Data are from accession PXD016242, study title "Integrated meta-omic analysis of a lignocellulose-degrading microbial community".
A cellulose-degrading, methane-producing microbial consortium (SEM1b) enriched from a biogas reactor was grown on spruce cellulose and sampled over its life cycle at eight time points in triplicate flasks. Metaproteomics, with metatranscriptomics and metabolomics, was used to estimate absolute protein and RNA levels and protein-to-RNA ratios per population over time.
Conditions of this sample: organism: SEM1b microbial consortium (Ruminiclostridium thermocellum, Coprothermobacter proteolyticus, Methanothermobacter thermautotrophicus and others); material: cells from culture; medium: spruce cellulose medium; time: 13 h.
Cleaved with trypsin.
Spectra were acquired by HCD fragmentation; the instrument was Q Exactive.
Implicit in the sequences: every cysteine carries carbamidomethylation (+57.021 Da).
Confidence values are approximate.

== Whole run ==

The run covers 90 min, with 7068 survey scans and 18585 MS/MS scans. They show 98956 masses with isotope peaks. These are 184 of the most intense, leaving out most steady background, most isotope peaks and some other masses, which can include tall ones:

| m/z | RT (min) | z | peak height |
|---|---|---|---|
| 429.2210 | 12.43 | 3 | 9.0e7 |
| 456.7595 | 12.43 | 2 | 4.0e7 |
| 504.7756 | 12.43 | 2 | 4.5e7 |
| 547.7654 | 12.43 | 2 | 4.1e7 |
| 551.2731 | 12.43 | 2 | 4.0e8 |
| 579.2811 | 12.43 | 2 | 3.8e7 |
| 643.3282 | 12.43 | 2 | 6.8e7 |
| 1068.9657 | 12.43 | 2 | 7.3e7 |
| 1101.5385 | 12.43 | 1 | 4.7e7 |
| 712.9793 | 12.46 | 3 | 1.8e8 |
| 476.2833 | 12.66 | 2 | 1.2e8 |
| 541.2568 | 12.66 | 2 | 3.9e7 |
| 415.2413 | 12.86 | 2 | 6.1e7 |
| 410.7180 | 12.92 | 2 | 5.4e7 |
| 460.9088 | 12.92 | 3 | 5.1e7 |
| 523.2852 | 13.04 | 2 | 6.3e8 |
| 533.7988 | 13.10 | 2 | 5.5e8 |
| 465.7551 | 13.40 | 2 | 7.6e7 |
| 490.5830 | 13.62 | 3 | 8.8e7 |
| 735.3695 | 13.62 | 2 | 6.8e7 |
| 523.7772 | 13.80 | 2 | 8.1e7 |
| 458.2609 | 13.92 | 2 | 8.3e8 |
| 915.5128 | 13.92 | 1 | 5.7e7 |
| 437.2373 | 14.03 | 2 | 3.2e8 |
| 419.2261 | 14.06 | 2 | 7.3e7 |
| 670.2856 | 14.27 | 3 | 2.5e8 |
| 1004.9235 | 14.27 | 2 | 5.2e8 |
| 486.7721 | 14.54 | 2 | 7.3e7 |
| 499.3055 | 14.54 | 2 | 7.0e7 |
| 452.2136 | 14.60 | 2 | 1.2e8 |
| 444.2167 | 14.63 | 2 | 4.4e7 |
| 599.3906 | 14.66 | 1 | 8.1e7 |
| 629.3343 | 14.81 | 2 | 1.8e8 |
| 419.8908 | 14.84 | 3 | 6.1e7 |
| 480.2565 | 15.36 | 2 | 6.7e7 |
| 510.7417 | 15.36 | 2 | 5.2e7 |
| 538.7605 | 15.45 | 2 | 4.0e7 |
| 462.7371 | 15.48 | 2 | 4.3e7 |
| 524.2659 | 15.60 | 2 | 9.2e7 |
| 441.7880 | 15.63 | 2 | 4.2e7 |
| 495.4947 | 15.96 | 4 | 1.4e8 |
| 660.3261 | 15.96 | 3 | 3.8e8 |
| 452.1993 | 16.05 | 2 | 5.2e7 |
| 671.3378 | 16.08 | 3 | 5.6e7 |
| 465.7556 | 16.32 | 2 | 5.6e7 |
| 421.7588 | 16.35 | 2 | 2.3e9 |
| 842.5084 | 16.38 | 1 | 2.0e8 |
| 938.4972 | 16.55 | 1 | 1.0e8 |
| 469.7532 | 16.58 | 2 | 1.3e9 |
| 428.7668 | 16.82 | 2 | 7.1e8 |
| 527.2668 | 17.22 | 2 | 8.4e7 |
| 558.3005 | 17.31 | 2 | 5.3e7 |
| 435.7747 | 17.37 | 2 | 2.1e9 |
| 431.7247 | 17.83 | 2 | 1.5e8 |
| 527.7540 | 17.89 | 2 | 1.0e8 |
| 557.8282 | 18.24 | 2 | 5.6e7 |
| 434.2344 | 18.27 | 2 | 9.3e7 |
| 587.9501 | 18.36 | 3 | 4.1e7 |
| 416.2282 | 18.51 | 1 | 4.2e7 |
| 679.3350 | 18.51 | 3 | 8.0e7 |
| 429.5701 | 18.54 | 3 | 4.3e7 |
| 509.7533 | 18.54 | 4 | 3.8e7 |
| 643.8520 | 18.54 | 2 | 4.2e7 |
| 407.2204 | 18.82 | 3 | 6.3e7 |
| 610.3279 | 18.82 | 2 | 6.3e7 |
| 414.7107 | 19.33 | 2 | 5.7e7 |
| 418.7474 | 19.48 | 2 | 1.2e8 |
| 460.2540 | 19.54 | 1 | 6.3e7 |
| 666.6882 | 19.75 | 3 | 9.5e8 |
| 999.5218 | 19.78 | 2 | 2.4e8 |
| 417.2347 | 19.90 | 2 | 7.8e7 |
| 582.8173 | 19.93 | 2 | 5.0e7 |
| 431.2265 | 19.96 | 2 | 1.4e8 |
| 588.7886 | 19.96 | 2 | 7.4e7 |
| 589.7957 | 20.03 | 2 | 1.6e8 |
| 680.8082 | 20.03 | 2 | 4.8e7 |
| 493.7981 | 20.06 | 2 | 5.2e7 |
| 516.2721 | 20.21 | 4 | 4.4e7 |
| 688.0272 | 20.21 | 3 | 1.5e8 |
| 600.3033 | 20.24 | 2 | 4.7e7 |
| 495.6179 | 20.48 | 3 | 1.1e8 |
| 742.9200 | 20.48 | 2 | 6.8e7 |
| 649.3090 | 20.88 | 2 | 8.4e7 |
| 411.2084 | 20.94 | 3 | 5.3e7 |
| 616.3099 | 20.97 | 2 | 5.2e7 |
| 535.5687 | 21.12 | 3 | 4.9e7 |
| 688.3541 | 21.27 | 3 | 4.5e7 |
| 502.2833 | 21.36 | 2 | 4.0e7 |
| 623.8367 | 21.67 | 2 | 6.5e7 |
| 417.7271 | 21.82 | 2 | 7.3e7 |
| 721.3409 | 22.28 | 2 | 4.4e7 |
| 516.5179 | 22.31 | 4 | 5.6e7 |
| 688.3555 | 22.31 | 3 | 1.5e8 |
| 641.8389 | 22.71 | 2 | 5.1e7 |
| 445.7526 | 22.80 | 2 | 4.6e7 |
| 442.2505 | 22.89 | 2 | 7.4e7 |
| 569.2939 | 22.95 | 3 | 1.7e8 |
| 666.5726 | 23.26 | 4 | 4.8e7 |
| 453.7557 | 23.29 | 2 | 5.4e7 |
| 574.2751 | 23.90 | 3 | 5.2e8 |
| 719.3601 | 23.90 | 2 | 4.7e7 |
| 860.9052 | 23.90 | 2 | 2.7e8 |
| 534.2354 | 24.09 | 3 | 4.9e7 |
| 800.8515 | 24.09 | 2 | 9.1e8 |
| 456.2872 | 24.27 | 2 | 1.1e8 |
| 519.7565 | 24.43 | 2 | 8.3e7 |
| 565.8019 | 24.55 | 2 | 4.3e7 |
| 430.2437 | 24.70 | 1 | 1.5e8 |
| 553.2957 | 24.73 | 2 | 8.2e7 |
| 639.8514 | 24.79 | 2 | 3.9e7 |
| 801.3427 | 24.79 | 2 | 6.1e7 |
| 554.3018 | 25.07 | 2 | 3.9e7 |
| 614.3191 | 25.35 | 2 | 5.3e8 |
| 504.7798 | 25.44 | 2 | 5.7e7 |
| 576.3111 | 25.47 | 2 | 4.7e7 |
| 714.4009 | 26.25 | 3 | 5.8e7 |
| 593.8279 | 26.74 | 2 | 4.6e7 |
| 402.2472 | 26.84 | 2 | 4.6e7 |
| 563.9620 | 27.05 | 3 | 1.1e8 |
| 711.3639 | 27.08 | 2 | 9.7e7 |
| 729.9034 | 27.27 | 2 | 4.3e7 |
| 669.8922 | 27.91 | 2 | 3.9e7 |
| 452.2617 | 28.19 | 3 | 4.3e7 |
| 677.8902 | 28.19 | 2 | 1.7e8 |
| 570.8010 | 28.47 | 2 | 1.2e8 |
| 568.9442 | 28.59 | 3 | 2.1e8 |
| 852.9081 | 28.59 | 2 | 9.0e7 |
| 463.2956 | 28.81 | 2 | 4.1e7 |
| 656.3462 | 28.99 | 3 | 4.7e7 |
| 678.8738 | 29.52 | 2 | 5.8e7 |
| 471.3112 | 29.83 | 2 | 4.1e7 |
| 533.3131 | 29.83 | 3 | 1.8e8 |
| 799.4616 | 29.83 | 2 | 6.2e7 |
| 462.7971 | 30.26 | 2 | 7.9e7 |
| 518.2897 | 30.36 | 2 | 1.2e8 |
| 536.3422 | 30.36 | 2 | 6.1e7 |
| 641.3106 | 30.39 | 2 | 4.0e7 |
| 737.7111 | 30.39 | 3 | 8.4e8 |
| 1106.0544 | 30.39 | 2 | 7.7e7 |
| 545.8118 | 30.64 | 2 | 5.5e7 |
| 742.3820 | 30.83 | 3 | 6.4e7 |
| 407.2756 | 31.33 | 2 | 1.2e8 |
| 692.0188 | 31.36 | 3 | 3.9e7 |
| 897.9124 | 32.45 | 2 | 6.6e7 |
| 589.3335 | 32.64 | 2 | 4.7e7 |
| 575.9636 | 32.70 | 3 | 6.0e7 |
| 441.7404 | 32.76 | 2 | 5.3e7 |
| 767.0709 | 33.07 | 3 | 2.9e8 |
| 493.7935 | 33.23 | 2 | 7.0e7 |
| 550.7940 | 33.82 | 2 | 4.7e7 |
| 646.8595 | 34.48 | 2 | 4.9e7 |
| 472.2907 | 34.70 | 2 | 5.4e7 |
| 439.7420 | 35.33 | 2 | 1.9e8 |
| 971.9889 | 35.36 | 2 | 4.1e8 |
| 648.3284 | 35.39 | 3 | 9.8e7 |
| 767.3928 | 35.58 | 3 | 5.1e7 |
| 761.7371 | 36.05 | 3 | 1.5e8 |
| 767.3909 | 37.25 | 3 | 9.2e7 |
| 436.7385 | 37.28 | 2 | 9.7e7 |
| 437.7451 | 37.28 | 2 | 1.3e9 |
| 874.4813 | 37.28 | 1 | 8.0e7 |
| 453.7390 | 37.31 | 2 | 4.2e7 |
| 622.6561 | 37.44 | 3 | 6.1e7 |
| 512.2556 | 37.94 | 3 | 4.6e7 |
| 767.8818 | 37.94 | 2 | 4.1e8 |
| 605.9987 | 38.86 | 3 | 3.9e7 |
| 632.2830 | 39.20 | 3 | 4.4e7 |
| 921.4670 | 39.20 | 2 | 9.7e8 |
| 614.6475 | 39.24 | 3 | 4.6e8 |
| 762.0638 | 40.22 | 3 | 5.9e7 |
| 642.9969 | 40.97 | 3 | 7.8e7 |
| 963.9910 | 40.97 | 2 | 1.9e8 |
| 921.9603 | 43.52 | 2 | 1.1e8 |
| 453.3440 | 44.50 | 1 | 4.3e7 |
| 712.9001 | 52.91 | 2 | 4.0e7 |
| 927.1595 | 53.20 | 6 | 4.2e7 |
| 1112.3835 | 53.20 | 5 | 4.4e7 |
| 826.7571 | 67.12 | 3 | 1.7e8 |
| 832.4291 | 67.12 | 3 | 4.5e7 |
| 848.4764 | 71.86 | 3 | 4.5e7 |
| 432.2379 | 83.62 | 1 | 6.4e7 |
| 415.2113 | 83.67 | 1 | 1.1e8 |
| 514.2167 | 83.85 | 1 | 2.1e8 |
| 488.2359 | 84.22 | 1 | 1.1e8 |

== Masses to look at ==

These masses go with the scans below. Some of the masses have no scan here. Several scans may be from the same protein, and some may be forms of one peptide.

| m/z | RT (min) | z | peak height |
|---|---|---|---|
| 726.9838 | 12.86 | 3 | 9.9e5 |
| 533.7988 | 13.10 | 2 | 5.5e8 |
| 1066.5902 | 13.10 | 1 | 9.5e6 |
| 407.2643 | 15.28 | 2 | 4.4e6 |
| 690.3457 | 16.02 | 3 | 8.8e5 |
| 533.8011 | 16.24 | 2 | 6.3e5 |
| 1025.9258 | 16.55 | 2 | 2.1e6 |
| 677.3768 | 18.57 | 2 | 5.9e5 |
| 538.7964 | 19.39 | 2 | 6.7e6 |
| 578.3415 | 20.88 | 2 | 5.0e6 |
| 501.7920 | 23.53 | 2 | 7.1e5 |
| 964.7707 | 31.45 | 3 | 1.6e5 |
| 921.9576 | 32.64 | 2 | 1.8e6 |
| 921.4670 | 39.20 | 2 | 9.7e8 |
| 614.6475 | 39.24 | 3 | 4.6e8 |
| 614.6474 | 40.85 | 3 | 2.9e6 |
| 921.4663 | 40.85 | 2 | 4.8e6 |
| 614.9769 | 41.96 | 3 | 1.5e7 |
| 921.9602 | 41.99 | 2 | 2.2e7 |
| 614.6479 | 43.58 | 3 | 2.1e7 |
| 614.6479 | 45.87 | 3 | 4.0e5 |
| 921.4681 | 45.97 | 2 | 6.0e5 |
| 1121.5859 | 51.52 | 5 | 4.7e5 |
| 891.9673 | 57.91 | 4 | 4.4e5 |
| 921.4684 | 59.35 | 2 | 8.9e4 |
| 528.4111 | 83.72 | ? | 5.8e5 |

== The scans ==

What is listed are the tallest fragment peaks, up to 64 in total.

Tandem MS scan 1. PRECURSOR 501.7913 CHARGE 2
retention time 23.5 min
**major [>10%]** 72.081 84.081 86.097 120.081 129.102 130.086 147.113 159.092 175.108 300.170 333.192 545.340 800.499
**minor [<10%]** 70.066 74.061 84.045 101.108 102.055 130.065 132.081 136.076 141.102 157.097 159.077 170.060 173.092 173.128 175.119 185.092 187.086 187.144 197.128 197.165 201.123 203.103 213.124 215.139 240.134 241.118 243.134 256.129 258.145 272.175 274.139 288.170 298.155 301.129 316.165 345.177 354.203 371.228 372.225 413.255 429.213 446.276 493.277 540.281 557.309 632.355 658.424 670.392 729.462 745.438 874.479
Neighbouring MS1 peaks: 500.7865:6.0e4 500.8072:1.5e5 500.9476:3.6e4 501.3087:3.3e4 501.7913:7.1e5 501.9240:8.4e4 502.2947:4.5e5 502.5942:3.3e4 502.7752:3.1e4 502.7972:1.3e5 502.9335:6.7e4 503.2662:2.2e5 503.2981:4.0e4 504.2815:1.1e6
Candidate: KELWIWK
Confidence: 99%
From: Prepilin-type N-terminal cleavage/methylation domain-containing protein (Cthe_1104, A3DEF7, Acetivibrio thermocellus)
Peak annotations: 84.045 = E-H2O immonium, 84.081 = K-NH3 immonium, 86.097 = L/I immonium, 101.108 = a1, 102.055 = E immonium, 129.102 = y1-H2O, 130.086 = y1-NH3, 147.113 = y1, 159.092 = W immonium, 240.134 = b2-H2O, 241.118 = b2-NH3, 258.145 = b2, 316.165 = y2-NH3, 333.192 = y2, 354.203 = b3-NH3, 371.228 = b3, 413.255 = int LWI, 429.213 = int ELW, 446.276 = y3, 493.277 = precursor-NH3²⁺, 540.281 = b4-NH3, 557.309 = b4, 632.355 = y4, 670.392 = b5, 745.438 = y5, 874.479 = y6

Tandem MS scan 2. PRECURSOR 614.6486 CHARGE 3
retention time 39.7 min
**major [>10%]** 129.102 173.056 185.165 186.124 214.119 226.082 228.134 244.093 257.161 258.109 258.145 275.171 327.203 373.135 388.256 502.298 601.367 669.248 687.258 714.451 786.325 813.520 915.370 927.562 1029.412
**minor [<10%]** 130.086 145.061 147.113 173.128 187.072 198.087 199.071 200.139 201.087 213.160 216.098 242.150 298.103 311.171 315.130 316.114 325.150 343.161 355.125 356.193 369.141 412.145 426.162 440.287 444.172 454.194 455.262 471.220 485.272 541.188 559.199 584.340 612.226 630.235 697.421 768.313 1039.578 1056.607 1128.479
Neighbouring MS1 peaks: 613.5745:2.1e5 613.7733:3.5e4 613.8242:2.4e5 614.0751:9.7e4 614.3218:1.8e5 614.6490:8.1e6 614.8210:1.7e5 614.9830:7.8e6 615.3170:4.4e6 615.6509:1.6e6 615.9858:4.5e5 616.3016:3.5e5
Candidate: SGAEGSS[Dehydrated]EVENVIVNLQK
Confidence: 25%
Could also be: SGAEGS[Dehydrated]SEVENVIVNLQK (25%); SGAEGSSE[Dehydrated]VENVIVNLQK (20%); SGAE[Dehydrated]GSSEVENVIVNLQK (15%)
Positional isomers that this scan does not fully resolve.
From: Prepilin-type N-terminal cleavage/methylation domain-containing protein (Cthe_1104, A3DEF7, Acetivibrio thermocellus)
Peak annotations (first sequence): 129.102 = y1-H2O, 130.086 = y1-NH3, 145.061 = b2, 147.113 = y1, 185.165 = int VI-CO, 186.124 = int NV-CO, 187.072 = int EG, 198.087 = b3-H2O, 199.071 = int S[Dehydrated]E, 200.139 = int NL-CO, 201.087 = int AE, 213.160 = int VI, 214.119 = int NV, 216.098 = b3, 226.082 = int EN-H2O, 228.134 = int NL, 242.150 = int LQ, 244.093 = int EN, 257.161 = y2-H2O, 258.109 = int GAE, 258.145 = y2-NH3, 275.171 = y2, 315.130 = int GAEG, 325.150 = int VEN-H2O, 327.203 = int NVI, 343.161 = int VEN, 356.193 = int NLQ, 388.256 = y3, 440.287 = int IVNL, 455.262 = int VNLQ, 485.272 = y4-NH3, 502.298 = y4, 584.340 = y5-NH3, 601.367 = y5, 669.248 = b8-H2O, 687.258 = b8, 697.421 = y6-NH3, 714.451 = y6, 768.313 = b9-H2O, 786.325 = b9, 813.520 = y7, 915.370 = b10, 927.562 = y8, 1029.412 = b11, 1039.578 = y9-NH3, 1056.607 = y9, 1128.479 = b12

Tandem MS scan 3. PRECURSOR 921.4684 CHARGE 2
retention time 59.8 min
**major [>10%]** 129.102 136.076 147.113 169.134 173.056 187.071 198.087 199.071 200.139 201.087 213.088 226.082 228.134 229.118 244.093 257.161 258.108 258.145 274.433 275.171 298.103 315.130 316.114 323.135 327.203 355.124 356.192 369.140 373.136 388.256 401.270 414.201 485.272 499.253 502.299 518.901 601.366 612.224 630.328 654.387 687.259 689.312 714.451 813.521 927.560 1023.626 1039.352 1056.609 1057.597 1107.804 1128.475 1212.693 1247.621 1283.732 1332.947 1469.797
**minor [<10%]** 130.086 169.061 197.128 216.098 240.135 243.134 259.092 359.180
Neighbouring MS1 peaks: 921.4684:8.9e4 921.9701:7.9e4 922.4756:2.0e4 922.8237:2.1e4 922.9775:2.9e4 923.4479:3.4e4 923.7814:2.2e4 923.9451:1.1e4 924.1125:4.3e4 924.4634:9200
Candidate: SGAEGS[Dehydrated]SEVENVIVNLQK
Confidence: 25%
Could also be: SGAEGSS[Dehydrated]EVENVIVNLQK (20%); SGAE[Dehydrated]GSSEVENVIVNLQK (15%); SGAEGSSE[Dehydrated]VENVIVNLQK (15%)
Positional isomers that this scan does not fully resolve.
From: Prepilin-type N-terminal cleavage/methylation domain-containing protein (Cthe_1104, A3DEF7, Acetivibrio thermocellus), if the peptide is right
Peak annotations (first sequence): 129.102 = y1-H2O, 130.086 = y1-NH3, 147.113 = y1, 198.087 = b3-H2O, 216.098 = b3, 257.161 = y2-H2O, 258.108 = int GAE, 258.145 = y2-NH3, 275.171 = y2, 315.130 = int GAEG, 327.203 = int NVI, 356.192 = int NLQ, 388.256 = y3, 485.272 = y4-NH3, 502.299 = y4, 601.366 = y5, 687.259 = b8, 714.451 = y6, 813.521 = y7, 927.560 = y8, 1056.609 = y9, 1128.475 = b12

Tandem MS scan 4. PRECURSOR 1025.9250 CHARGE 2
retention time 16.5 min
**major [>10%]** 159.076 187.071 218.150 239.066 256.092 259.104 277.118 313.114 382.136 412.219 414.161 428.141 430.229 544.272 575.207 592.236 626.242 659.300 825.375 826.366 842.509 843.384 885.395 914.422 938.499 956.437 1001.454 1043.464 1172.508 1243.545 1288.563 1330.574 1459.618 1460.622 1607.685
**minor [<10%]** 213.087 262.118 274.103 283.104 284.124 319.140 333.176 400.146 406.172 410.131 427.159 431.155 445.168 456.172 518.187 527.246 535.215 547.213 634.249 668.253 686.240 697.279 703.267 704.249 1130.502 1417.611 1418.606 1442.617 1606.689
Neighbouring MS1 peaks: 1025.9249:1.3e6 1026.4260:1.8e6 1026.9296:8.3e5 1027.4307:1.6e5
Candidate: not identified

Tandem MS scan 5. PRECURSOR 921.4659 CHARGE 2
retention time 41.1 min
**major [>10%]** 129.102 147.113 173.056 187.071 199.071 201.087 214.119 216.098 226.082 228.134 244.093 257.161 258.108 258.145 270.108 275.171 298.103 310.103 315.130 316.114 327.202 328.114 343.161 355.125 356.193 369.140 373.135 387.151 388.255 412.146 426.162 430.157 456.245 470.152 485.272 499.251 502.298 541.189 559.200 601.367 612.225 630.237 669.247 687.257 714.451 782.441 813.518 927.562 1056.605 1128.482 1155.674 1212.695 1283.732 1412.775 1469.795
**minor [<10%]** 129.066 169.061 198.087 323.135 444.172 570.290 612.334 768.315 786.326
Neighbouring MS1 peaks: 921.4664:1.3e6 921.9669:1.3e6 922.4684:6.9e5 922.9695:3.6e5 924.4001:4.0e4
Candidate: SGAEGS[Dehydrated]SEVENVIVNLQK
Confidence: 30%
Could also be: SGAEGSS[Dehydrated]EVENVIVNLQK (25%); SGAE[Dehydrated]GSSEVENVIVNLQK (20%); SGAEGSSE[Dehydrated]VENVIVNLQK (15%)
Positional isomers that this scan does not fully resolve.
From: Prepilin-type N-terminal cleavage/methylation domain-containing protein (Cthe_1104, A3DEF7, Acetivibrio thermocellus)
Peak annotations (first sequence): 129.102 = y1-H2O, 147.113 = y1, 198.087 = b3-H2O, 216.098 = b3, 257.161 = y2-H2O, 258.108 = int GAE, 258.145 = y2-NH3, 275.171 = y2, 315.130 = int GAEG, 327.202 = int NVI, 343.161 = int VEN, 356.193 = int NLQ, 388.255 = y3, 456.245 = int ENVI, 485.272 = y4-NH3, 502.298 = y4, 601.367 = y5, 669.247 = b8-H2O, 687.257 = b8, 714.451 = y6, 768.315 = b9-H2O, 786.326 = b9, 813.518 = y7, 927.562 = y8, 1056.605 = y9, 1128.482 = b12, 1155.674 = y10

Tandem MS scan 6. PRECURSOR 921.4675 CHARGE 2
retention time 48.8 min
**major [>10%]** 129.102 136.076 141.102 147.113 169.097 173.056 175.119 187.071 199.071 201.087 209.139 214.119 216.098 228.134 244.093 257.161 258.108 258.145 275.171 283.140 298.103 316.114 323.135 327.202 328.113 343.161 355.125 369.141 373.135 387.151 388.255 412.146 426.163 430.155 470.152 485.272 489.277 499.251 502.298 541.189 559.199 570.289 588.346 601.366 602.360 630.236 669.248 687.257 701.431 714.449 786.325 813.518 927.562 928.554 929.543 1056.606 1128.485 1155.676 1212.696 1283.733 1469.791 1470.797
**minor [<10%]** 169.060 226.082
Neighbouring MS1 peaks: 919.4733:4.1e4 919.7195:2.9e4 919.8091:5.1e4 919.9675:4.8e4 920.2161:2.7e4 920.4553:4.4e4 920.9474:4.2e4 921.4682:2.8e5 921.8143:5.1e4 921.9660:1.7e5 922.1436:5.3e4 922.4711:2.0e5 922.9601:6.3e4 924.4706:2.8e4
Candidate: SGAEGS[Dehydrated]SEVENVIVNLQK
Confidence: 35%
Could also be: SGAEGSS[Dehydrated]EVENVIVNLQK (25%); SGAEGSSE[Dehydrated]VENVIVNLQK (20%); SGAE[Dehydrated]GSSEVENVIVNLQK (10%)
Positional isomers that this scan does not fully resolve.
From: Prepilin-type N-terminal cleavage/methylation domain-containing protein (Cthe_1104, A3DEF7, Acetivibrio thermocellus)
Peak annotations (first sequence): 129.102 = y1-H2O, 147.113 = y1, 216.098 = b3, 257.161 = y2-H2O, 258.108 = int GAE, 258.145 = y2-NH3, 275.171 = y2, 327.202 = int NVI, 343.161 = int VEN, 388.255 = y3, 485.272 = y4-NH3, 502.298 = y4, 601.366 = y5, 669.248 = b8-H2O, 687.257 = b8, 714.449 = y6, 786.325 = b9, 813.518 = y7, 927.562 = y8, 1056.606 = y9, 1128.485 = b12, 1155.676 = y10

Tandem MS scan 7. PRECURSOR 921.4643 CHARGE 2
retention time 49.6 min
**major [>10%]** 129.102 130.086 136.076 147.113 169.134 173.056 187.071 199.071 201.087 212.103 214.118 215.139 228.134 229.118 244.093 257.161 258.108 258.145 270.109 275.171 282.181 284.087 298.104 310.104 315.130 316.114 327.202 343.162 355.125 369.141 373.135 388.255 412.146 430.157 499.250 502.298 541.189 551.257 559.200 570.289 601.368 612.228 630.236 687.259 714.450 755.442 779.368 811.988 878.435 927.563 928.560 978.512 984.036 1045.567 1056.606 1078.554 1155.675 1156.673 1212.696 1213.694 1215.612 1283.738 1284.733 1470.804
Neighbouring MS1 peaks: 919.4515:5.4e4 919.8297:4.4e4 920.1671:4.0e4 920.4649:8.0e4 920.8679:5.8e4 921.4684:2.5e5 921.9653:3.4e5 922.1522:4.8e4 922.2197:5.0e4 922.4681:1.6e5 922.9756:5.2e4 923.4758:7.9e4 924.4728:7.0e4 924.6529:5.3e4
Candidate: S[Dehydrated]GAEGSSEVENVIVNLQK
Confidence: 30%
Could also be: SGAE[Dehydrated]GSSEVENVIVNLQK (25%); SGAEGS[Dehydrated]SEVENVIVNLQK (15%); SGAEGSS[Dehydrated]EVENVIVNLQK (15%)
Positional isomers that this scan does not fully resolve.
From: Prepilin-type N-terminal cleavage/methylation domain-containing protein (Cthe_1104, A3DEF7, Acetivibrio thermocellus)
Peak annotations (first sequence): 129.102 = y1-H2O, 130.086 = y1-NH3, 147.113 = y1, 257.161 = y2-H2O, 258.108 = int GAE, 258.145 = y2-NH3, 275.171 = y2, 315.130 = int GAEG, 327.202 = int NVI, 343.162 = int VEN, 388.255 = y3, 502.298 = y4, 601.368 = y5, 687.259 = b8, 714.450 = y6, 878.435 = y17-NH3²⁺, 927.563 = y8, 928.560 = y8 M+1, 1056.606 = y9, 1155.675 = y10, 1156.673 = y10 M+1

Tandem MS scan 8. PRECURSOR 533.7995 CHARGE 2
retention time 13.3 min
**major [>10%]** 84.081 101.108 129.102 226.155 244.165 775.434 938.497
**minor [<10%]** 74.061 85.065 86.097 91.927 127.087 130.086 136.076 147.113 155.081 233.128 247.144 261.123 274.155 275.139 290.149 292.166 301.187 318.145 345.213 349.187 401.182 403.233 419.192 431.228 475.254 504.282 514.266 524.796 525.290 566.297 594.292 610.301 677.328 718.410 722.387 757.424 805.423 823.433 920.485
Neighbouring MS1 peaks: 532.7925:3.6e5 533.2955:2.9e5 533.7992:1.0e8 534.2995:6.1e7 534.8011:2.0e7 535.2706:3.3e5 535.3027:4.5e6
Candidate: KYGPYLTPK
Confidence: 99%
From: Prepilin-type N-terminal cleavage/methylation domain-containing protein (Cthe_1104, A3DEF7, Acetivibrio thermocellus)
Peak annotations: 74.061 = T immonium, 84.081 = K-NH3 immonium, 86.097 = L/I immonium, 101.108 = a1, 129.102 = y1-H2O, 130.086 = y1-NH3, 136.076 = Y immonium, 147.113 = y1, 226.155 = y2-H2O, 244.165 = y2, 274.155 = b2-H2O, 275.139 = b2-NH3, 292.166 = b2, 318.145 = int YGP, 345.213 = y3, 349.187 = b3, 431.228 = int GPYL, 475.254 = int PYLT, 524.796 = precursor-H2O²⁺, 525.290 = precursor-NH3²⁺, 718.410 = y6, 722.387 = b6, 757.424 = y7-H2O, 775.434 = y7, 805.423 = b7-H2O, 823.433 = b7, 920.485 = b8, 938.497 = y8

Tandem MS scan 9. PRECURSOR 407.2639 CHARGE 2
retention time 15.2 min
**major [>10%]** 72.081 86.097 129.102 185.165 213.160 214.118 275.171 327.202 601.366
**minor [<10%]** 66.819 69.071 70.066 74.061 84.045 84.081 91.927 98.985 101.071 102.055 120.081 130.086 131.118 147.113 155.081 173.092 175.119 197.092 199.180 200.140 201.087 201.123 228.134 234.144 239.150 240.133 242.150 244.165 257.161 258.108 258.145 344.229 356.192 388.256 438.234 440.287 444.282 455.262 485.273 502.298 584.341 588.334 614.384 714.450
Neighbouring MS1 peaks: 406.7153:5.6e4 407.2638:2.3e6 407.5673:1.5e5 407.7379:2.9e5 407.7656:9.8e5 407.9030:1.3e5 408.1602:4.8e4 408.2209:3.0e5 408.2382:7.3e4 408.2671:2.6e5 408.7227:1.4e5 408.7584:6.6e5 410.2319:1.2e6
Candidate: VIVNLQK
Confidence: 95%
From: Prepilin-type N-terminal cleavage/methylation domain-containing protein (Cthe_1104, A3DEF7, Acetivibrio thermocellus)
Peak annotations: 72.081 = V immonium, 84.045 = Q-NH3 immonium, 84.081 = K-NH3 immonium, 86.097 = L/I immonium, 101.071 = Q immonium, 129.102 = y1-H2O, 130.086 = y1-NH3, 147.113 = y1, 185.165 = a2, 200.140 = int NL-CO, 213.160 = b2, 214.118 = int VN, 228.134 = int NL, 242.150 = int LQ, 257.161 = y2-H2O, 258.145 = y2-NH3, 275.171 = y2, 327.202 = int IVN, 356.192 = int NLQ, 388.256 = y3, 440.287 = int IVNL, 455.262 = int VNLQ, 485.273 = y4-NH3, 502.298 = y4, 584.341 = y5-NH3, 601.366 = y5, 714.450 = y6

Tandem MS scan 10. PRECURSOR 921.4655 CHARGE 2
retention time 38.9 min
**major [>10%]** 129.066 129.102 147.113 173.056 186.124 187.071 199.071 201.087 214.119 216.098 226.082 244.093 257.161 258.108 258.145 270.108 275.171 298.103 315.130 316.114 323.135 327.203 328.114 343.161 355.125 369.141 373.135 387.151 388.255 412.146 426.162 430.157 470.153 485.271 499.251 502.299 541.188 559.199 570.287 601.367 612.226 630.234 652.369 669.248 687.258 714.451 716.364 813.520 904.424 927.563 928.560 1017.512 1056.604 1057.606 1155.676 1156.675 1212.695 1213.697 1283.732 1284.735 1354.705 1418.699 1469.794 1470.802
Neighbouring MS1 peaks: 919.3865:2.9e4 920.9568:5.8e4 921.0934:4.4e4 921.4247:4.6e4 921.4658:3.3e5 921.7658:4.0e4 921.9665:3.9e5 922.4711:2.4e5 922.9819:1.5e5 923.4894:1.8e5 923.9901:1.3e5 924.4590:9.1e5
Candidate: SGAEGS[Dehydrated]SEVENVIVNLQK
Confidence: 40%
Could also be: SGAEGSS[Dehydrated]EVENVIVNLQK (30%); SGAE[Dehydrated]GSSEVENVIVNLQK (10%)
Positional isomers that this scan does not fully resolve.
From: Prepilin-type N-terminal cleavage/methylation domain-containing protein (Cthe_1104, A3DEF7, Acetivibrio thermocellus)
Peak annotations (first sequence): 129.102 = y1-H2O, 147.113 = y1, 216.098 = b3, 257.161 = y2-H2O, 258.108 = int GAE, 258.145 = y2-NH3, 275.171 = y2, 315.130 = int GAEG, 327.203 = int NVI, 343.161 = int VEN, 388.255 = y3, 485.271 = y4-NH3, 502.299 = y4, 601.367 = y5, 669.248 = b8-H2O, 687.258 = b8, 714.451 = y6, 813.520 = y7, 927.563 = y8, 928.560 = y8 M+1, 1056.604 = y9, 1057.606 = y9 M+1, 1155.676 = y10, 1156.675 = y10 M+1

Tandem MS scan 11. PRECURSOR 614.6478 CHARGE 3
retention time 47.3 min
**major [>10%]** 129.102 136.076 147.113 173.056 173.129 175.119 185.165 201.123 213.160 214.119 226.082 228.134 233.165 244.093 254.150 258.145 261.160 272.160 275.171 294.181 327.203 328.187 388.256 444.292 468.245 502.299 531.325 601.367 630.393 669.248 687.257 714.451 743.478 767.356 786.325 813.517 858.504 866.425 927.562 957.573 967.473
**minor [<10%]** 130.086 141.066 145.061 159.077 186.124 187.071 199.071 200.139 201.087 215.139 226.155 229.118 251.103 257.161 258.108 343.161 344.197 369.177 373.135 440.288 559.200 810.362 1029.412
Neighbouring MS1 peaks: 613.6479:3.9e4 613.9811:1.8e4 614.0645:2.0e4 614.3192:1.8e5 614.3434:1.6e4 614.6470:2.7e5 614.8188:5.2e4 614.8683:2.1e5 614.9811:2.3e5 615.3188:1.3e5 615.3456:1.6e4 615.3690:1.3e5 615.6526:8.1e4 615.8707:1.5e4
Candidate: SGAEGSSE[Dehydrated]VENVIVNLQK
Confidence: 25%
Could also be: SGAEGSS[Dehydrated]EVENVIVNLQK (20%); SGAEGS[Dehydrated]SEVENVIVNLQK (20%); SGAE[Dehydrated]GSSEVENVIVNLQK (15%)
Positional isomers that this scan does not fully resolve.
From: Prepilin-type N-terminal cleavage/methylation domain-containing protein (Cthe_1104, A3DEF7, Acetivibrio thermocellus)
Peak annotations (first sequence): 129.102 = y1-H2O, 130.086 = y1-NH3, 145.061 = b2, 147.113 = y1, 257.161 = y2-H2O, 258.108 = int GAE, 258.145 = y2-NH3, 275.171 = y2, 327.203 = int NVI, 343.161 = int VEN, 388.256 = y3, 440.288 = int IVNL, 502.299 = y4, 601.367 = y5, 669.248 = b8-H2O, 687.257 = b8, 714.451 = y6, 786.325 = b9, 813.517 = y7, 927.562 = y8, 1029.412 = b11

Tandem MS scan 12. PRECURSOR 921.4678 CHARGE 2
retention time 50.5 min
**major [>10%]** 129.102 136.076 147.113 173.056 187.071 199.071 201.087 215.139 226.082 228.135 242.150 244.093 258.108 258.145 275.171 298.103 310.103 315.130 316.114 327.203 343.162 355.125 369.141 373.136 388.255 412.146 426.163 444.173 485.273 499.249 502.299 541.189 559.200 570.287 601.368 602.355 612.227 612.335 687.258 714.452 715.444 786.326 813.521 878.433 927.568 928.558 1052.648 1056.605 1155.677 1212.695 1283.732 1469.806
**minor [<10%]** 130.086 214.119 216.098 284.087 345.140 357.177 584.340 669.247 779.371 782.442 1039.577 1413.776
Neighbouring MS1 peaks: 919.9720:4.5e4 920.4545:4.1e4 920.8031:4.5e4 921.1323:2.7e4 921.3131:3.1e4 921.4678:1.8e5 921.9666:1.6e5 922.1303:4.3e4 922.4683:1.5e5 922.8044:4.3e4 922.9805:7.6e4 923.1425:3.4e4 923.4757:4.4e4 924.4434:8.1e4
Candidate: SGAEGS[Dehydrated]SEVENVIVNLQK
Confidence: 35%
Could also be: SGAEGSS[Dehydrated]EVENVIVNLQK (30%); SGAEGSSE[Dehydrated]VENVIVNLQK (20%)
Positional isomers that this scan does not fully resolve.
From: Prepilin-type N-terminal cleavage/methylation domain-containing protein (Cthe_1104, A3DEF7, Acetivibrio thermocellus)
Peak annotations (first sequence): 129.102 = y1-H2O, 130.086 = y1-NH3, 147.113 = y1, 216.098 = b3, 258.108 = int GAE, 258.145 = y2-NH3, 275.171 = y2, 315.130 = int GAEG, 327.203 = int NVI, 343.162 = int VEN, 345.140 = b4, 388.255 = y3, 485.273 = y4-NH3, 502.299 = y4, 584.340 = y5-NH3, 601.368 = y5, 669.247 = b8-H2O, 687.258 = b8, 714.452 = y6, 786.326 = b9, 813.521 = y7, 927.568 = y8, 1039.577 = y9-NH3, 1056.605 = y9, 1155.677 = y10

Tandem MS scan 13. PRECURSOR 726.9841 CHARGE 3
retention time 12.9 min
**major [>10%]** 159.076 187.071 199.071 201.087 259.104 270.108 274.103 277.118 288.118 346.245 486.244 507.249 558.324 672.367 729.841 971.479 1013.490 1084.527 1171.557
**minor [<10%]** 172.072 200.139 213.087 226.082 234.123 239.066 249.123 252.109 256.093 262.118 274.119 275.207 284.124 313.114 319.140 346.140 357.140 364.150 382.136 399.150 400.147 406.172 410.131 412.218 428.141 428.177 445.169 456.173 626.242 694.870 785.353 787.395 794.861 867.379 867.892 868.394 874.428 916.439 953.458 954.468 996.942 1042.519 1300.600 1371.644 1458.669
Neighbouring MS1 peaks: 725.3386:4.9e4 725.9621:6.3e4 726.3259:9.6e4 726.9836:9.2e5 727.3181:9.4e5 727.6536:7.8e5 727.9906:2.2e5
Candidate: unknown

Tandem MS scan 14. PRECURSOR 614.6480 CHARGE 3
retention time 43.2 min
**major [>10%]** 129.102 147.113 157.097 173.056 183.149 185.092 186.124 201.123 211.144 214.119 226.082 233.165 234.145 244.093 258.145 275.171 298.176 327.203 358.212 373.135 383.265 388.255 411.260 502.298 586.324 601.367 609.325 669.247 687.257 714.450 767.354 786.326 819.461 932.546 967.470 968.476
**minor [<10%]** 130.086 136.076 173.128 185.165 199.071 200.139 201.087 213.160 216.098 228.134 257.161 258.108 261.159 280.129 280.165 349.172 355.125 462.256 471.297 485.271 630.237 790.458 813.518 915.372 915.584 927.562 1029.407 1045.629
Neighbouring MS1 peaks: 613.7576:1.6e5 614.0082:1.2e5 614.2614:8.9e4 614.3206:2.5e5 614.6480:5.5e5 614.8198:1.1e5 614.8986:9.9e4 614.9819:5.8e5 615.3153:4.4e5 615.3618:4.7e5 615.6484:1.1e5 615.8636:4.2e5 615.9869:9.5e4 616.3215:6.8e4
Candidate: SGAEGSS[Dehydrated]EVENVIVNLQK
Confidence: 25%
Could also be: SGAEGS[Dehydrated]SEVENVIVNLQK (25%); SGAEGSSE[Dehydrated]VENVIVNLQK (15%); SGAE[Dehydrated]GSSEVENVIVNLQK (15%)
Positional isomers that this scan does not fully resolve.
From: Prepilin-type N-terminal cleavage/methylation domain-containing protein (Cthe_1104, A3DEF7, Acetivibrio thermocellus)
Peak annotations (first sequence): 129.102 = y1-H2O, 130.086 = y1-NH3, 147.113 = y1, 216.098 = b3, 257.161 = y2-H2O, 258.108 = int GAE, 258.145 = y2-NH3, 275.171 = y2, 327.203 = int NVI, 388.255 = y3, 485.271 = y4-NH3, 502.298 = y4, 601.367 = y5, 669.247 = b8-H2O, 687.257 = b8, 714.450 = y6, 786.326 = b9, 813.518 = y7, 915.372 = b10, 927.562 = y8, 1029.407 = b11

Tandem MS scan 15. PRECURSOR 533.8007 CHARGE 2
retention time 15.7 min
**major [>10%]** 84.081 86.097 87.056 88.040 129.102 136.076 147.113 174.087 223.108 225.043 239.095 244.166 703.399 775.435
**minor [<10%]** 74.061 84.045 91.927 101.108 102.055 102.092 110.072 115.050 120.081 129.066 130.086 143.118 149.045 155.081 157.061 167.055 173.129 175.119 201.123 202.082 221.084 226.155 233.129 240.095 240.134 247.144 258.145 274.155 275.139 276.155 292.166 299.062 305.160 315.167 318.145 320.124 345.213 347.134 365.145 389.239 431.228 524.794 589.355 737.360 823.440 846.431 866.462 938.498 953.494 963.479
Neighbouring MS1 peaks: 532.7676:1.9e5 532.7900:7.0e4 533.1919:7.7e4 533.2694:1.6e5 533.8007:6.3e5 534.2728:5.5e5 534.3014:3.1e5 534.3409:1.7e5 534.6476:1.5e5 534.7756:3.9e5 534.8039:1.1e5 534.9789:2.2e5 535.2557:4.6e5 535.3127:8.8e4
Same precursor as scan 8, but 2 min later. Recurring here: scan 8's b2, b7, y1, y2, y3, y7 and y8.
Candidate: KYGPYLTPK
Confidence: 99%
From: Prepilin-type N-terminal cleavage/methylation domain-containing protein (Cthe_1104, A3DEF7, Acetivibrio thermocellus)
Peak annotations: 74.061 = T immonium, 84.081 = K-NH3 immonium, 86.097 = L/I immonium, 101.108 = a1, 129.102 = y1-H2O, 130.086 = y1-NH3, 136.076 = Y immonium, 147.113 = y1, 226.155 = y2-H2O, 244.166 = y2, 274.155 = b2-H2O, 275.139 = b2-NH3, 292.166 = b2, 318.145 = int YGP, 345.213 = y3, 431.228 = int GPYL, 524.794 = precursor-H2O²⁺, 775.435 = y7, 823.440 = b7, 938.498 = y8

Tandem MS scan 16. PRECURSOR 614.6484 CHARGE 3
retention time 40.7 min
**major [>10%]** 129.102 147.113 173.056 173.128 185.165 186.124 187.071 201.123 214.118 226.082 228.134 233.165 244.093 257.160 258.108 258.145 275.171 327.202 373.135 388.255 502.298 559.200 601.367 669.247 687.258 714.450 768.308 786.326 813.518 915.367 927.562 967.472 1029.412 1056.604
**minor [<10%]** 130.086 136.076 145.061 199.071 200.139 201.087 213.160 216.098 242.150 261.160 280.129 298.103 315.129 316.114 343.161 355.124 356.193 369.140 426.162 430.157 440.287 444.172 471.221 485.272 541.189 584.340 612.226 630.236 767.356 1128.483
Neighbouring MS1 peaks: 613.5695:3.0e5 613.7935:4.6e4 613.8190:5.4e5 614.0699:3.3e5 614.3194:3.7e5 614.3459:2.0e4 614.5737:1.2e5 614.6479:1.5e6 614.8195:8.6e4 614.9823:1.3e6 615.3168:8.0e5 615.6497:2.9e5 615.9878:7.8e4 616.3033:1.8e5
Candidate: SGAEGSS[Dehydrated]EVENVIVNLQK
Confidence: 25%
Could also be: SGAEGS[Dehydrated]SEVENVIVNLQK (25%); SGAE[Dehydrated]GSSEVENVIVNLQK (15%); SGAEGSSE[Dehydrated]VENVIVNLQK (15%)
Positional isomers that this scan does not fully resolve.
From: Prepilin-type N-terminal cleavage/methylation domain-containing protein (Cthe_1104, A3DEF7, Acetivibrio thermocellus)
Peak annotations (first sequence): 129.102 = y1-H2O, 130.086 = y1-NH3, 145.061 = b2, 147.113 = y1, 185.165 = int VI-CO, 186.124 = int NV-CO, 187.071 = int EG, 199.071 = int S[Dehydrated]E, 200.139 = int NL-CO, 201.087 = int AE, 213.160 = int VI, 214.118 = int NV, 216.098 = b3, 226.082 = int EN-H2O, 228.134 = int NL, 242.150 = int LQ, 244.093 = int EN, 257.160 = y2-H2O, 258.108 = int GAE, 258.145 = y2-NH3, 275.171 = y2, 315.129 = int GAEG, 327.202 = int NVI, 343.161 = int VEN, 356.193 = int NLQ, 388.255 = y3, 440.287 = int IVNL, 485.272 = y4-NH3, 502.298 = y4, 584.340 = y5-NH3, 601.367 = y5, 669.247 = b8-H2O, 687.258 = b8, 714.450 = y6, 768.308 = b9-H2O, 786.326 = b9, 813.518 = y7, 915.367 = b10, 927.562 = y8, 1029.412 = b11, 1056.604 = y9, 1128.483 = b12

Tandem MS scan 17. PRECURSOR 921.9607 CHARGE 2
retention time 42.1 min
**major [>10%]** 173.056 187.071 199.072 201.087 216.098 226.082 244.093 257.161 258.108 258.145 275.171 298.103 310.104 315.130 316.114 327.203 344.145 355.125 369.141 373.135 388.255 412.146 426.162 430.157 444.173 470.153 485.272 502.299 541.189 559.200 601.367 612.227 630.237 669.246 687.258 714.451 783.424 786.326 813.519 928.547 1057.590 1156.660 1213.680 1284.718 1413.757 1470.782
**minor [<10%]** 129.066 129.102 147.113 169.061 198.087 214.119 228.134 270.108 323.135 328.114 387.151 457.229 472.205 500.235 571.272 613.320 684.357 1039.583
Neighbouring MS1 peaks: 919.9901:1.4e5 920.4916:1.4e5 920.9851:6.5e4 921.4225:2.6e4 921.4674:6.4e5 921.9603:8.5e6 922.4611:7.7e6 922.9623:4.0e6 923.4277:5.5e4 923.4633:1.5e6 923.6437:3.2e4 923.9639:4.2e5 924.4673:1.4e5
Candidate: not identified

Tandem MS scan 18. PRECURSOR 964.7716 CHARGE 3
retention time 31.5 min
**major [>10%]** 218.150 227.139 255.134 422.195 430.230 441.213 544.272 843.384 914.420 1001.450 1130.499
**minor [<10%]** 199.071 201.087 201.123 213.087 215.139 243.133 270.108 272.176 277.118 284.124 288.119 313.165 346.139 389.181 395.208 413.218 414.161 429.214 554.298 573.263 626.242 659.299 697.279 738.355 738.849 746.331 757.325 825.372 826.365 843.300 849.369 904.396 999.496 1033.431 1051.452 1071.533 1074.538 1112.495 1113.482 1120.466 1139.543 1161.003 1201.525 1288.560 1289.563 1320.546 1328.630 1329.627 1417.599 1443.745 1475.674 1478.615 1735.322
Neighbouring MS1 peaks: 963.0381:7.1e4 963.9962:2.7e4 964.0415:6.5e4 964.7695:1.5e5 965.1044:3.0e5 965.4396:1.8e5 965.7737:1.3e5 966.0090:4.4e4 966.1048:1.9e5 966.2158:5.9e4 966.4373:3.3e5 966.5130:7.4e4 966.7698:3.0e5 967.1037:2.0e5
Candidate: ELWIWKDASGNFESAEDAPSDNPDAK
Confidence: 90%
From: Prepilin-type N-terminal cleavage/methylation domain-containing protein (Cthe_1104, A3DEF7, Acetivibrio thermocellus)
Peak annotations: 201.087 = int AE, 201.123 = y2-NH3, 213.087 = int PD, 215.139 = a2, 218.150 = y2, 243.133 = b2, 270.108 = int ESA-H2O, 277.118 = int FE, 284.124 = int DAP, 288.119 = int ESA, 414.161 = int PSDN, 422.195 = y8²⁺, 429.214 = b3, 430.230 = y4, 544.272 = y5, 626.242 = int PSDNPD, 659.299 = y6, 746.331 = y7, 825.372 = y8-H2O, 826.365 = y8-NH3, 843.384 = y8, 914.420 = y9

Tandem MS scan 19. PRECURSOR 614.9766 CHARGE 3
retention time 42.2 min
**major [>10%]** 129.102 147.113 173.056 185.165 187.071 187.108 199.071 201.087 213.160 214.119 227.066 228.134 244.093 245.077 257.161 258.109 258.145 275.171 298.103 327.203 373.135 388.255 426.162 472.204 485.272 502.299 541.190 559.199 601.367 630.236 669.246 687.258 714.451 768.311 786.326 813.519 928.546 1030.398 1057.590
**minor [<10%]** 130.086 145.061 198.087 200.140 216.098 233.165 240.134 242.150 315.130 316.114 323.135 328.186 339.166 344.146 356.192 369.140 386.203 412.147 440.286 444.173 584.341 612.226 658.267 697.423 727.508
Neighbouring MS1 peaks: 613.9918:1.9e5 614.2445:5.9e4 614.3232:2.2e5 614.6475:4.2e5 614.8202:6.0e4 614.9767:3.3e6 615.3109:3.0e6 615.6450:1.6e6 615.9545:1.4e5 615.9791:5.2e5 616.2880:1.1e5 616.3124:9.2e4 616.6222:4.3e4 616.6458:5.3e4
Relative to scan 9, the neutral mass is about 1029.39 Da heavier. Shared peaks include scan 9's y1, y2, y3, y4, y5 and y6.
Candidate: SGAEGSSEVEN[Ammonia-loss]VIVNLQK
Confidence: 70%
From: Prepilin-type N-terminal cleavage/methylation domain-containing protein (Cthe_1104, A3DEF7, Acetivibrio thermocellus), if the peptide is right
Peak annotations: 129.102 = y1-H2O, 130.086 = y1-NH3, 145.061 = b2, 147.113 = y1, 185.165 = int VI-CO, 187.071 = int EG, 198.087 = b3-H2O, 199.071 = int EN[Ammonia-loss]-CO, 200.140 = int NL-CO, 201.087 = int AE, 213.160 = int VI, 214.119 = int VN, 216.098 = b3, 227.066 = int EN[Ammonia-loss], 228.134 = int NL, 242.150 = int LQ, 257.161 = y2-H2O, 258.109 = int GAE, 258.145 = y2-NH3, 275.171 = y2, 315.130 = int GAEG, 327.203 = int IVN, 356.192 = int NLQ, 388.255 = y3, 440.286 = int IVNL, 485.272 = y4-NH3, 502.299 = y4, 584.341 = y5-NH3, 601.367 = y5, 687.258 = b8-H2O, 697.423 = y6-NH3, 714.451 = y6, 786.326 = b9-H2O, 813.519 = y7, 1030.398 = b11

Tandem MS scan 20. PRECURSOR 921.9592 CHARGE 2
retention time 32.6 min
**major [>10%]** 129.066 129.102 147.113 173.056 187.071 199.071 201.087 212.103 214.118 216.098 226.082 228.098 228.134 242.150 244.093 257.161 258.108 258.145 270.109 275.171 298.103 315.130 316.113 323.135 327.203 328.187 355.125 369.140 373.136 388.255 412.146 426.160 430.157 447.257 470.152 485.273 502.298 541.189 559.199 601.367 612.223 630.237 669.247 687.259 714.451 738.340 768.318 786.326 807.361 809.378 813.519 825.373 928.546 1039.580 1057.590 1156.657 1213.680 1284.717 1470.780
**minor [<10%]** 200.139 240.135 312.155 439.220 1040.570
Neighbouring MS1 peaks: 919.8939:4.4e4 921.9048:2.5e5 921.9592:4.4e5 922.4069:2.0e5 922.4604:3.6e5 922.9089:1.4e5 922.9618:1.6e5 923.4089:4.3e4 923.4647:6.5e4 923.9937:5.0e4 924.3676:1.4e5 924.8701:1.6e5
Candidate: none found

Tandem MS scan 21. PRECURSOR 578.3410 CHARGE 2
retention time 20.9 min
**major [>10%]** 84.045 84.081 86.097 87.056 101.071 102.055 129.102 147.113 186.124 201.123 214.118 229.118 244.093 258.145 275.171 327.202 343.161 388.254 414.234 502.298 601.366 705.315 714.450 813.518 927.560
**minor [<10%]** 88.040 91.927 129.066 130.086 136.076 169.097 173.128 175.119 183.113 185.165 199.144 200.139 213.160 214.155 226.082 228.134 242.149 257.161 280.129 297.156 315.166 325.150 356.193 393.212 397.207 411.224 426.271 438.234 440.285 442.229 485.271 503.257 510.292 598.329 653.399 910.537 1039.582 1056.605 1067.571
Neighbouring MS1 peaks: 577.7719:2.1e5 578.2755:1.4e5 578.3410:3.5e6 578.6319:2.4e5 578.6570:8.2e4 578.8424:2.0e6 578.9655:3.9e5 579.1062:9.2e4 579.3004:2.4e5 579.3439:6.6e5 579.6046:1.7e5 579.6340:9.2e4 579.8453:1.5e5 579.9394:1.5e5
Against scan 9, the neutral mass is about 342.15 Da heavier. The peaks in common include scan 9's y1, y2, y3, y4, y5 and y6.
Candidate: VENVIVNLQK
Confidence: 99%
From: Prepilin-type N-terminal cleavage/methylation domain-containing protein (Cthe_1104, A3DEF7, Acetivibrio thermocellus)
Peak annotations: 84.045 = E-H2O immonium, 84.081 = K-NH3 immonium, 86.097 = L/I immonium, 87.056 = N immonium, 101.071 = Q immonium, 102.055 = E immonium, 129.102 = y1-H2O, 130.086 = y1-NH3, 147.113 = y1, 185.165 = int VI-CO, 186.124 = int NV-CO, 200.139 = int NL-CO, 201.123 = a2, 213.160 = int VI, 214.118 = int NV, 214.155 = int LQ-CO, 226.082 = int EN-H2O, 228.134 = int NL, 229.118 = b2, 242.149 = int LQ, 244.093 = int EN, 257.161 = y2-H2O, 258.145 = y2-NH3, 275.171 = y2, 315.166 = a3, 325.150 = b3-H2O, 327.202 = int NVI, 343.161 = b3, 356.193 = int NLQ, 388.254 = y3, 414.234 = a4, 426.271 = int NVIV, 440.285 = int IVNL, 442.229 = b4, 485.271 = y4-NH3, 502.298 = y4, 601.366 = y5, 714.450 = y6, 813.518 = y7, 910.537 = y8-NH3, 927.560 = y8, 1039.582 = y9-NH3, 1056.605 = y9

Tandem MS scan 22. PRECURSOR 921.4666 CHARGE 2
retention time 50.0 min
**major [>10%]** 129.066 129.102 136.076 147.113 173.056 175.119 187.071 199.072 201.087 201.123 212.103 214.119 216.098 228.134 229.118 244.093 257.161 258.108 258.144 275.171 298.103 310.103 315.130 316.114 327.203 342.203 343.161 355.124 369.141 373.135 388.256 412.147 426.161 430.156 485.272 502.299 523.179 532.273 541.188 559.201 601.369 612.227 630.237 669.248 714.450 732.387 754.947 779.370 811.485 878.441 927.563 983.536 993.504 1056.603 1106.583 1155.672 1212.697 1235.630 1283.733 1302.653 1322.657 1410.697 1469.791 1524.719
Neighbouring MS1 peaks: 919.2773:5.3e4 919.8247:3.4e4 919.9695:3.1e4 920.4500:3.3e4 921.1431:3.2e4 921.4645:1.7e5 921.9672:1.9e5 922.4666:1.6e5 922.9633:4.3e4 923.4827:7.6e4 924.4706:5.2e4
Candidate: SGAE[Dehydrated]GSSEVENVIVNLQK
Confidence: 30%
Could also be: SGAEGS[Dehydrated]SEVENVIVNLQK (25%); SGAEGSS[Dehydrated]EVENVIVNLQK (20%); SGAEGSSE[Dehydrated]VENVIVNLQK (10%)
Positional isomers that this scan does not fully resolve.
From: Prepilin-type N-terminal cleavage/methylation domain-containing protein (Cthe_1104, A3DEF7, Acetivibrio thermocellus)
Peak annotations (first sequence): 129.102 = y1-H2O, 147.113 = y1, 216.098 = b3, 257.161 = y2-H2O, 258.144 = y2-NH3, 275.171 = y2, 327.203 = int NVI, 343.161 = int VEN, 388.256 = y3, 485.272 = y4-NH3, 502.299 = y4, 601.369 = y5, 669.248 = b8-H2O, 714.450 = y6, 927.563 = y8, 1056.603 = y9, 1155.672 = y10

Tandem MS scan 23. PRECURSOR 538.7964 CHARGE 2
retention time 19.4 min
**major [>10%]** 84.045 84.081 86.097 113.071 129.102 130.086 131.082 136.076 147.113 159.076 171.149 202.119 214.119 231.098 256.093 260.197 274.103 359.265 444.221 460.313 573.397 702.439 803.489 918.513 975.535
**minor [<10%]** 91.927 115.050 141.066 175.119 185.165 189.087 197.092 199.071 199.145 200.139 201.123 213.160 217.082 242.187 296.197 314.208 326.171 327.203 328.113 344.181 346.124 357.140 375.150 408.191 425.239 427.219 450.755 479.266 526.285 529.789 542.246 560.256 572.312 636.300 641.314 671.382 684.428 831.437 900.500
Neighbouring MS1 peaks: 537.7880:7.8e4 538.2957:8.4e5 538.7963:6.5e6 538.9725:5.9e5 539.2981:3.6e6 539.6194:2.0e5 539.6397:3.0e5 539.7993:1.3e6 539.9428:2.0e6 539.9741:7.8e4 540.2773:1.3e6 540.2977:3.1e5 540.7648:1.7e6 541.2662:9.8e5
Candidate: TGDTELTVLK
Confidence: 99%
From: Prepilin-type N-terminal cleavage/methylation domain-containing protein (Cthe_1104, A3DEF7, Acetivibrio thermocellus)
Peak annotations: 84.045 = E-H2O immonium, 84.081 = K-NH3 immonium, 86.097 = L/I immonium, 129.102 = y1-H2O, 130.086 = y1-NH3, 131.082 = a2, 141.066 = b2-H2O, 147.113 = y1, 159.076 = b2, 185.165 = int VL-CO, 189.087 = int DT-CO, 199.071 = int DT-H2O, 201.123 = int TV, 213.160 = int VL, 217.082 = int DT, 231.098 = int TE, 242.187 = y2-H2O, 256.093 = b3-H2O, 260.197 = y2, 274.103 = b3, 296.197 = int LTV-H2O, 314.208 = int LTV, 326.171 = int TEL-H2O, 328.113 = int DTE-H2O, 344.181 = int TEL, 346.124 = int DTE, 357.140 = b4-H2O, 359.265 = y3, 375.150 = b4, 450.755 = y8-H2O²⁺, 460.313 = y4, 479.266 = y9-H2O²⁺, 529.789 = precursor-H2O²⁺, 573.397 = y5, 684.428 = y6-H2O, 702.439 = y6, 803.489 = y7, 900.500 = y8-H2O, 918.513 = y8, 975.535 = y9

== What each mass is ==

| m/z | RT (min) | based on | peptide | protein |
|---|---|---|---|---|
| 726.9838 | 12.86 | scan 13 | not assigned | - |
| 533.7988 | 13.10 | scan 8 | KYGPYLTPK | Prepilin-type N-terminal cleavage/methylation domain-containing protein (A3DEF7) |
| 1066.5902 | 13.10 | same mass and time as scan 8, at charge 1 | KYGPYLTPK | Prepilin-type N-terminal cleavage/methylation domain-containing protein (A3DEF7) |
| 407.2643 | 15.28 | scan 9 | VIVNLQK | Prepilin-type N-terminal cleavage/methylation domain-containing protein (A3DEF7) |
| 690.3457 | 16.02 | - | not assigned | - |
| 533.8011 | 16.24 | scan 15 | KYGPYLTPK | Prepilin-type N-terminal cleavage/methylation domain-containing protein (A3DEF7) |
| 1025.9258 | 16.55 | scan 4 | not assigned | - |
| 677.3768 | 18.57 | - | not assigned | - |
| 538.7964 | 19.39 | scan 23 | TGDTELTVLK | Prepilin-type N-terminal cleavage/methylation domain-containing protein (A3DEF7) |
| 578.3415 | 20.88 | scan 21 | VENVIVNLQK | Prepilin-type N-terminal cleavage/methylation domain-containing protein (A3DEF7) |
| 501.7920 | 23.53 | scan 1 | KELWIWK | Prepilin-type N-terminal cleavage/methylation domain-containing protein (A3DEF7) |
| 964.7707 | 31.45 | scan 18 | ELWIWKDASGNFESAEDAPSDNPDAK | Prepilin-type N-terminal cleavage/methylation domain-containing protein (A3DEF7) |
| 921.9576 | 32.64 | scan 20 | not assigned | - |
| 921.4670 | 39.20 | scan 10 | SGAEGS[Dehydrated]SEVENVIVNLQK (site uncertain) | Prepilin-type N-terminal cleavage/methylation domain-containing protein (A3DEF7) |
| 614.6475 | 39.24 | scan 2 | SGAEGSS[Dehydrated]EVENVIVNLQK (site uncertain) | Prepilin-type N-terminal cleavage/methylation domain-containing protein (A3DEF7) |
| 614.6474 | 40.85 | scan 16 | SGAEGSS[Dehydrated]EVENVIVNLQK (site uncertain) | Prepilin-type N-terminal cleavage/methylation domain-containing protein (A3DEF7) |
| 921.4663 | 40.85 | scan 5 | SGAEGS[Dehydrated]SEVENVIVNLQK (site uncertain) | Prepilin-type N-terminal cleavage/methylation domain-containing protein (A3DEF7) |
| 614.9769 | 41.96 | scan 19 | SGAEGSSEVEN[Ammonia-loss]VIVNLQK (uncertain) | Prepilin-type N-terminal cleavage/methylation domain-containing protein (A3DEF7), if the peptide is right |
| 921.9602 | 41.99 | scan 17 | not assigned | - |
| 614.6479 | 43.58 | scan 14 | SGAEGSS[Dehydrated]EVENVIVNLQK (site uncertain) | Prepilin-type N-terminal cleavage/methylation domain-containing protein (A3DEF7) |
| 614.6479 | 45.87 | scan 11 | SGAEGSSE[Dehydrated]VENVIVNLQK (site uncertain) | Prepilin-type N-terminal cleavage/methylation domain-containing protein (A3DEF7) |
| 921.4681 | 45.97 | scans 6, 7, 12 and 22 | SGAEGS[Dehydrated]SEVENVIVNLQK (site uncertain) | Prepilin-type N-terminal cleavage/methylation domain-containing protein (A3DEF7) |
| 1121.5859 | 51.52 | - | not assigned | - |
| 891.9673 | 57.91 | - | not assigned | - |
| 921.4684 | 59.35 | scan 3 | SGAEGS[Dehydrated]SEVENVIVNLQK (only a guess) | Prepilin-type N-terminal cleavage/methylation domain-containing protein (A3DEF7), if the peptide is right |
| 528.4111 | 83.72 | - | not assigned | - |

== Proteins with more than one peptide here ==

- Scans 1, 2, 5, 6, 7, 8, 9, 10, 11, 12, 14, 15, 16, 18, 21, 22 and 23: 7 peptides of Prepilin-type N-terminal cleavage/methylation domain-containing protein (Cthe_1104, A3DEF7, Acetivibrio thermocellus). These scans cover residues 64-126 of its 176 residues. Scans 3 and 19 may belong here too.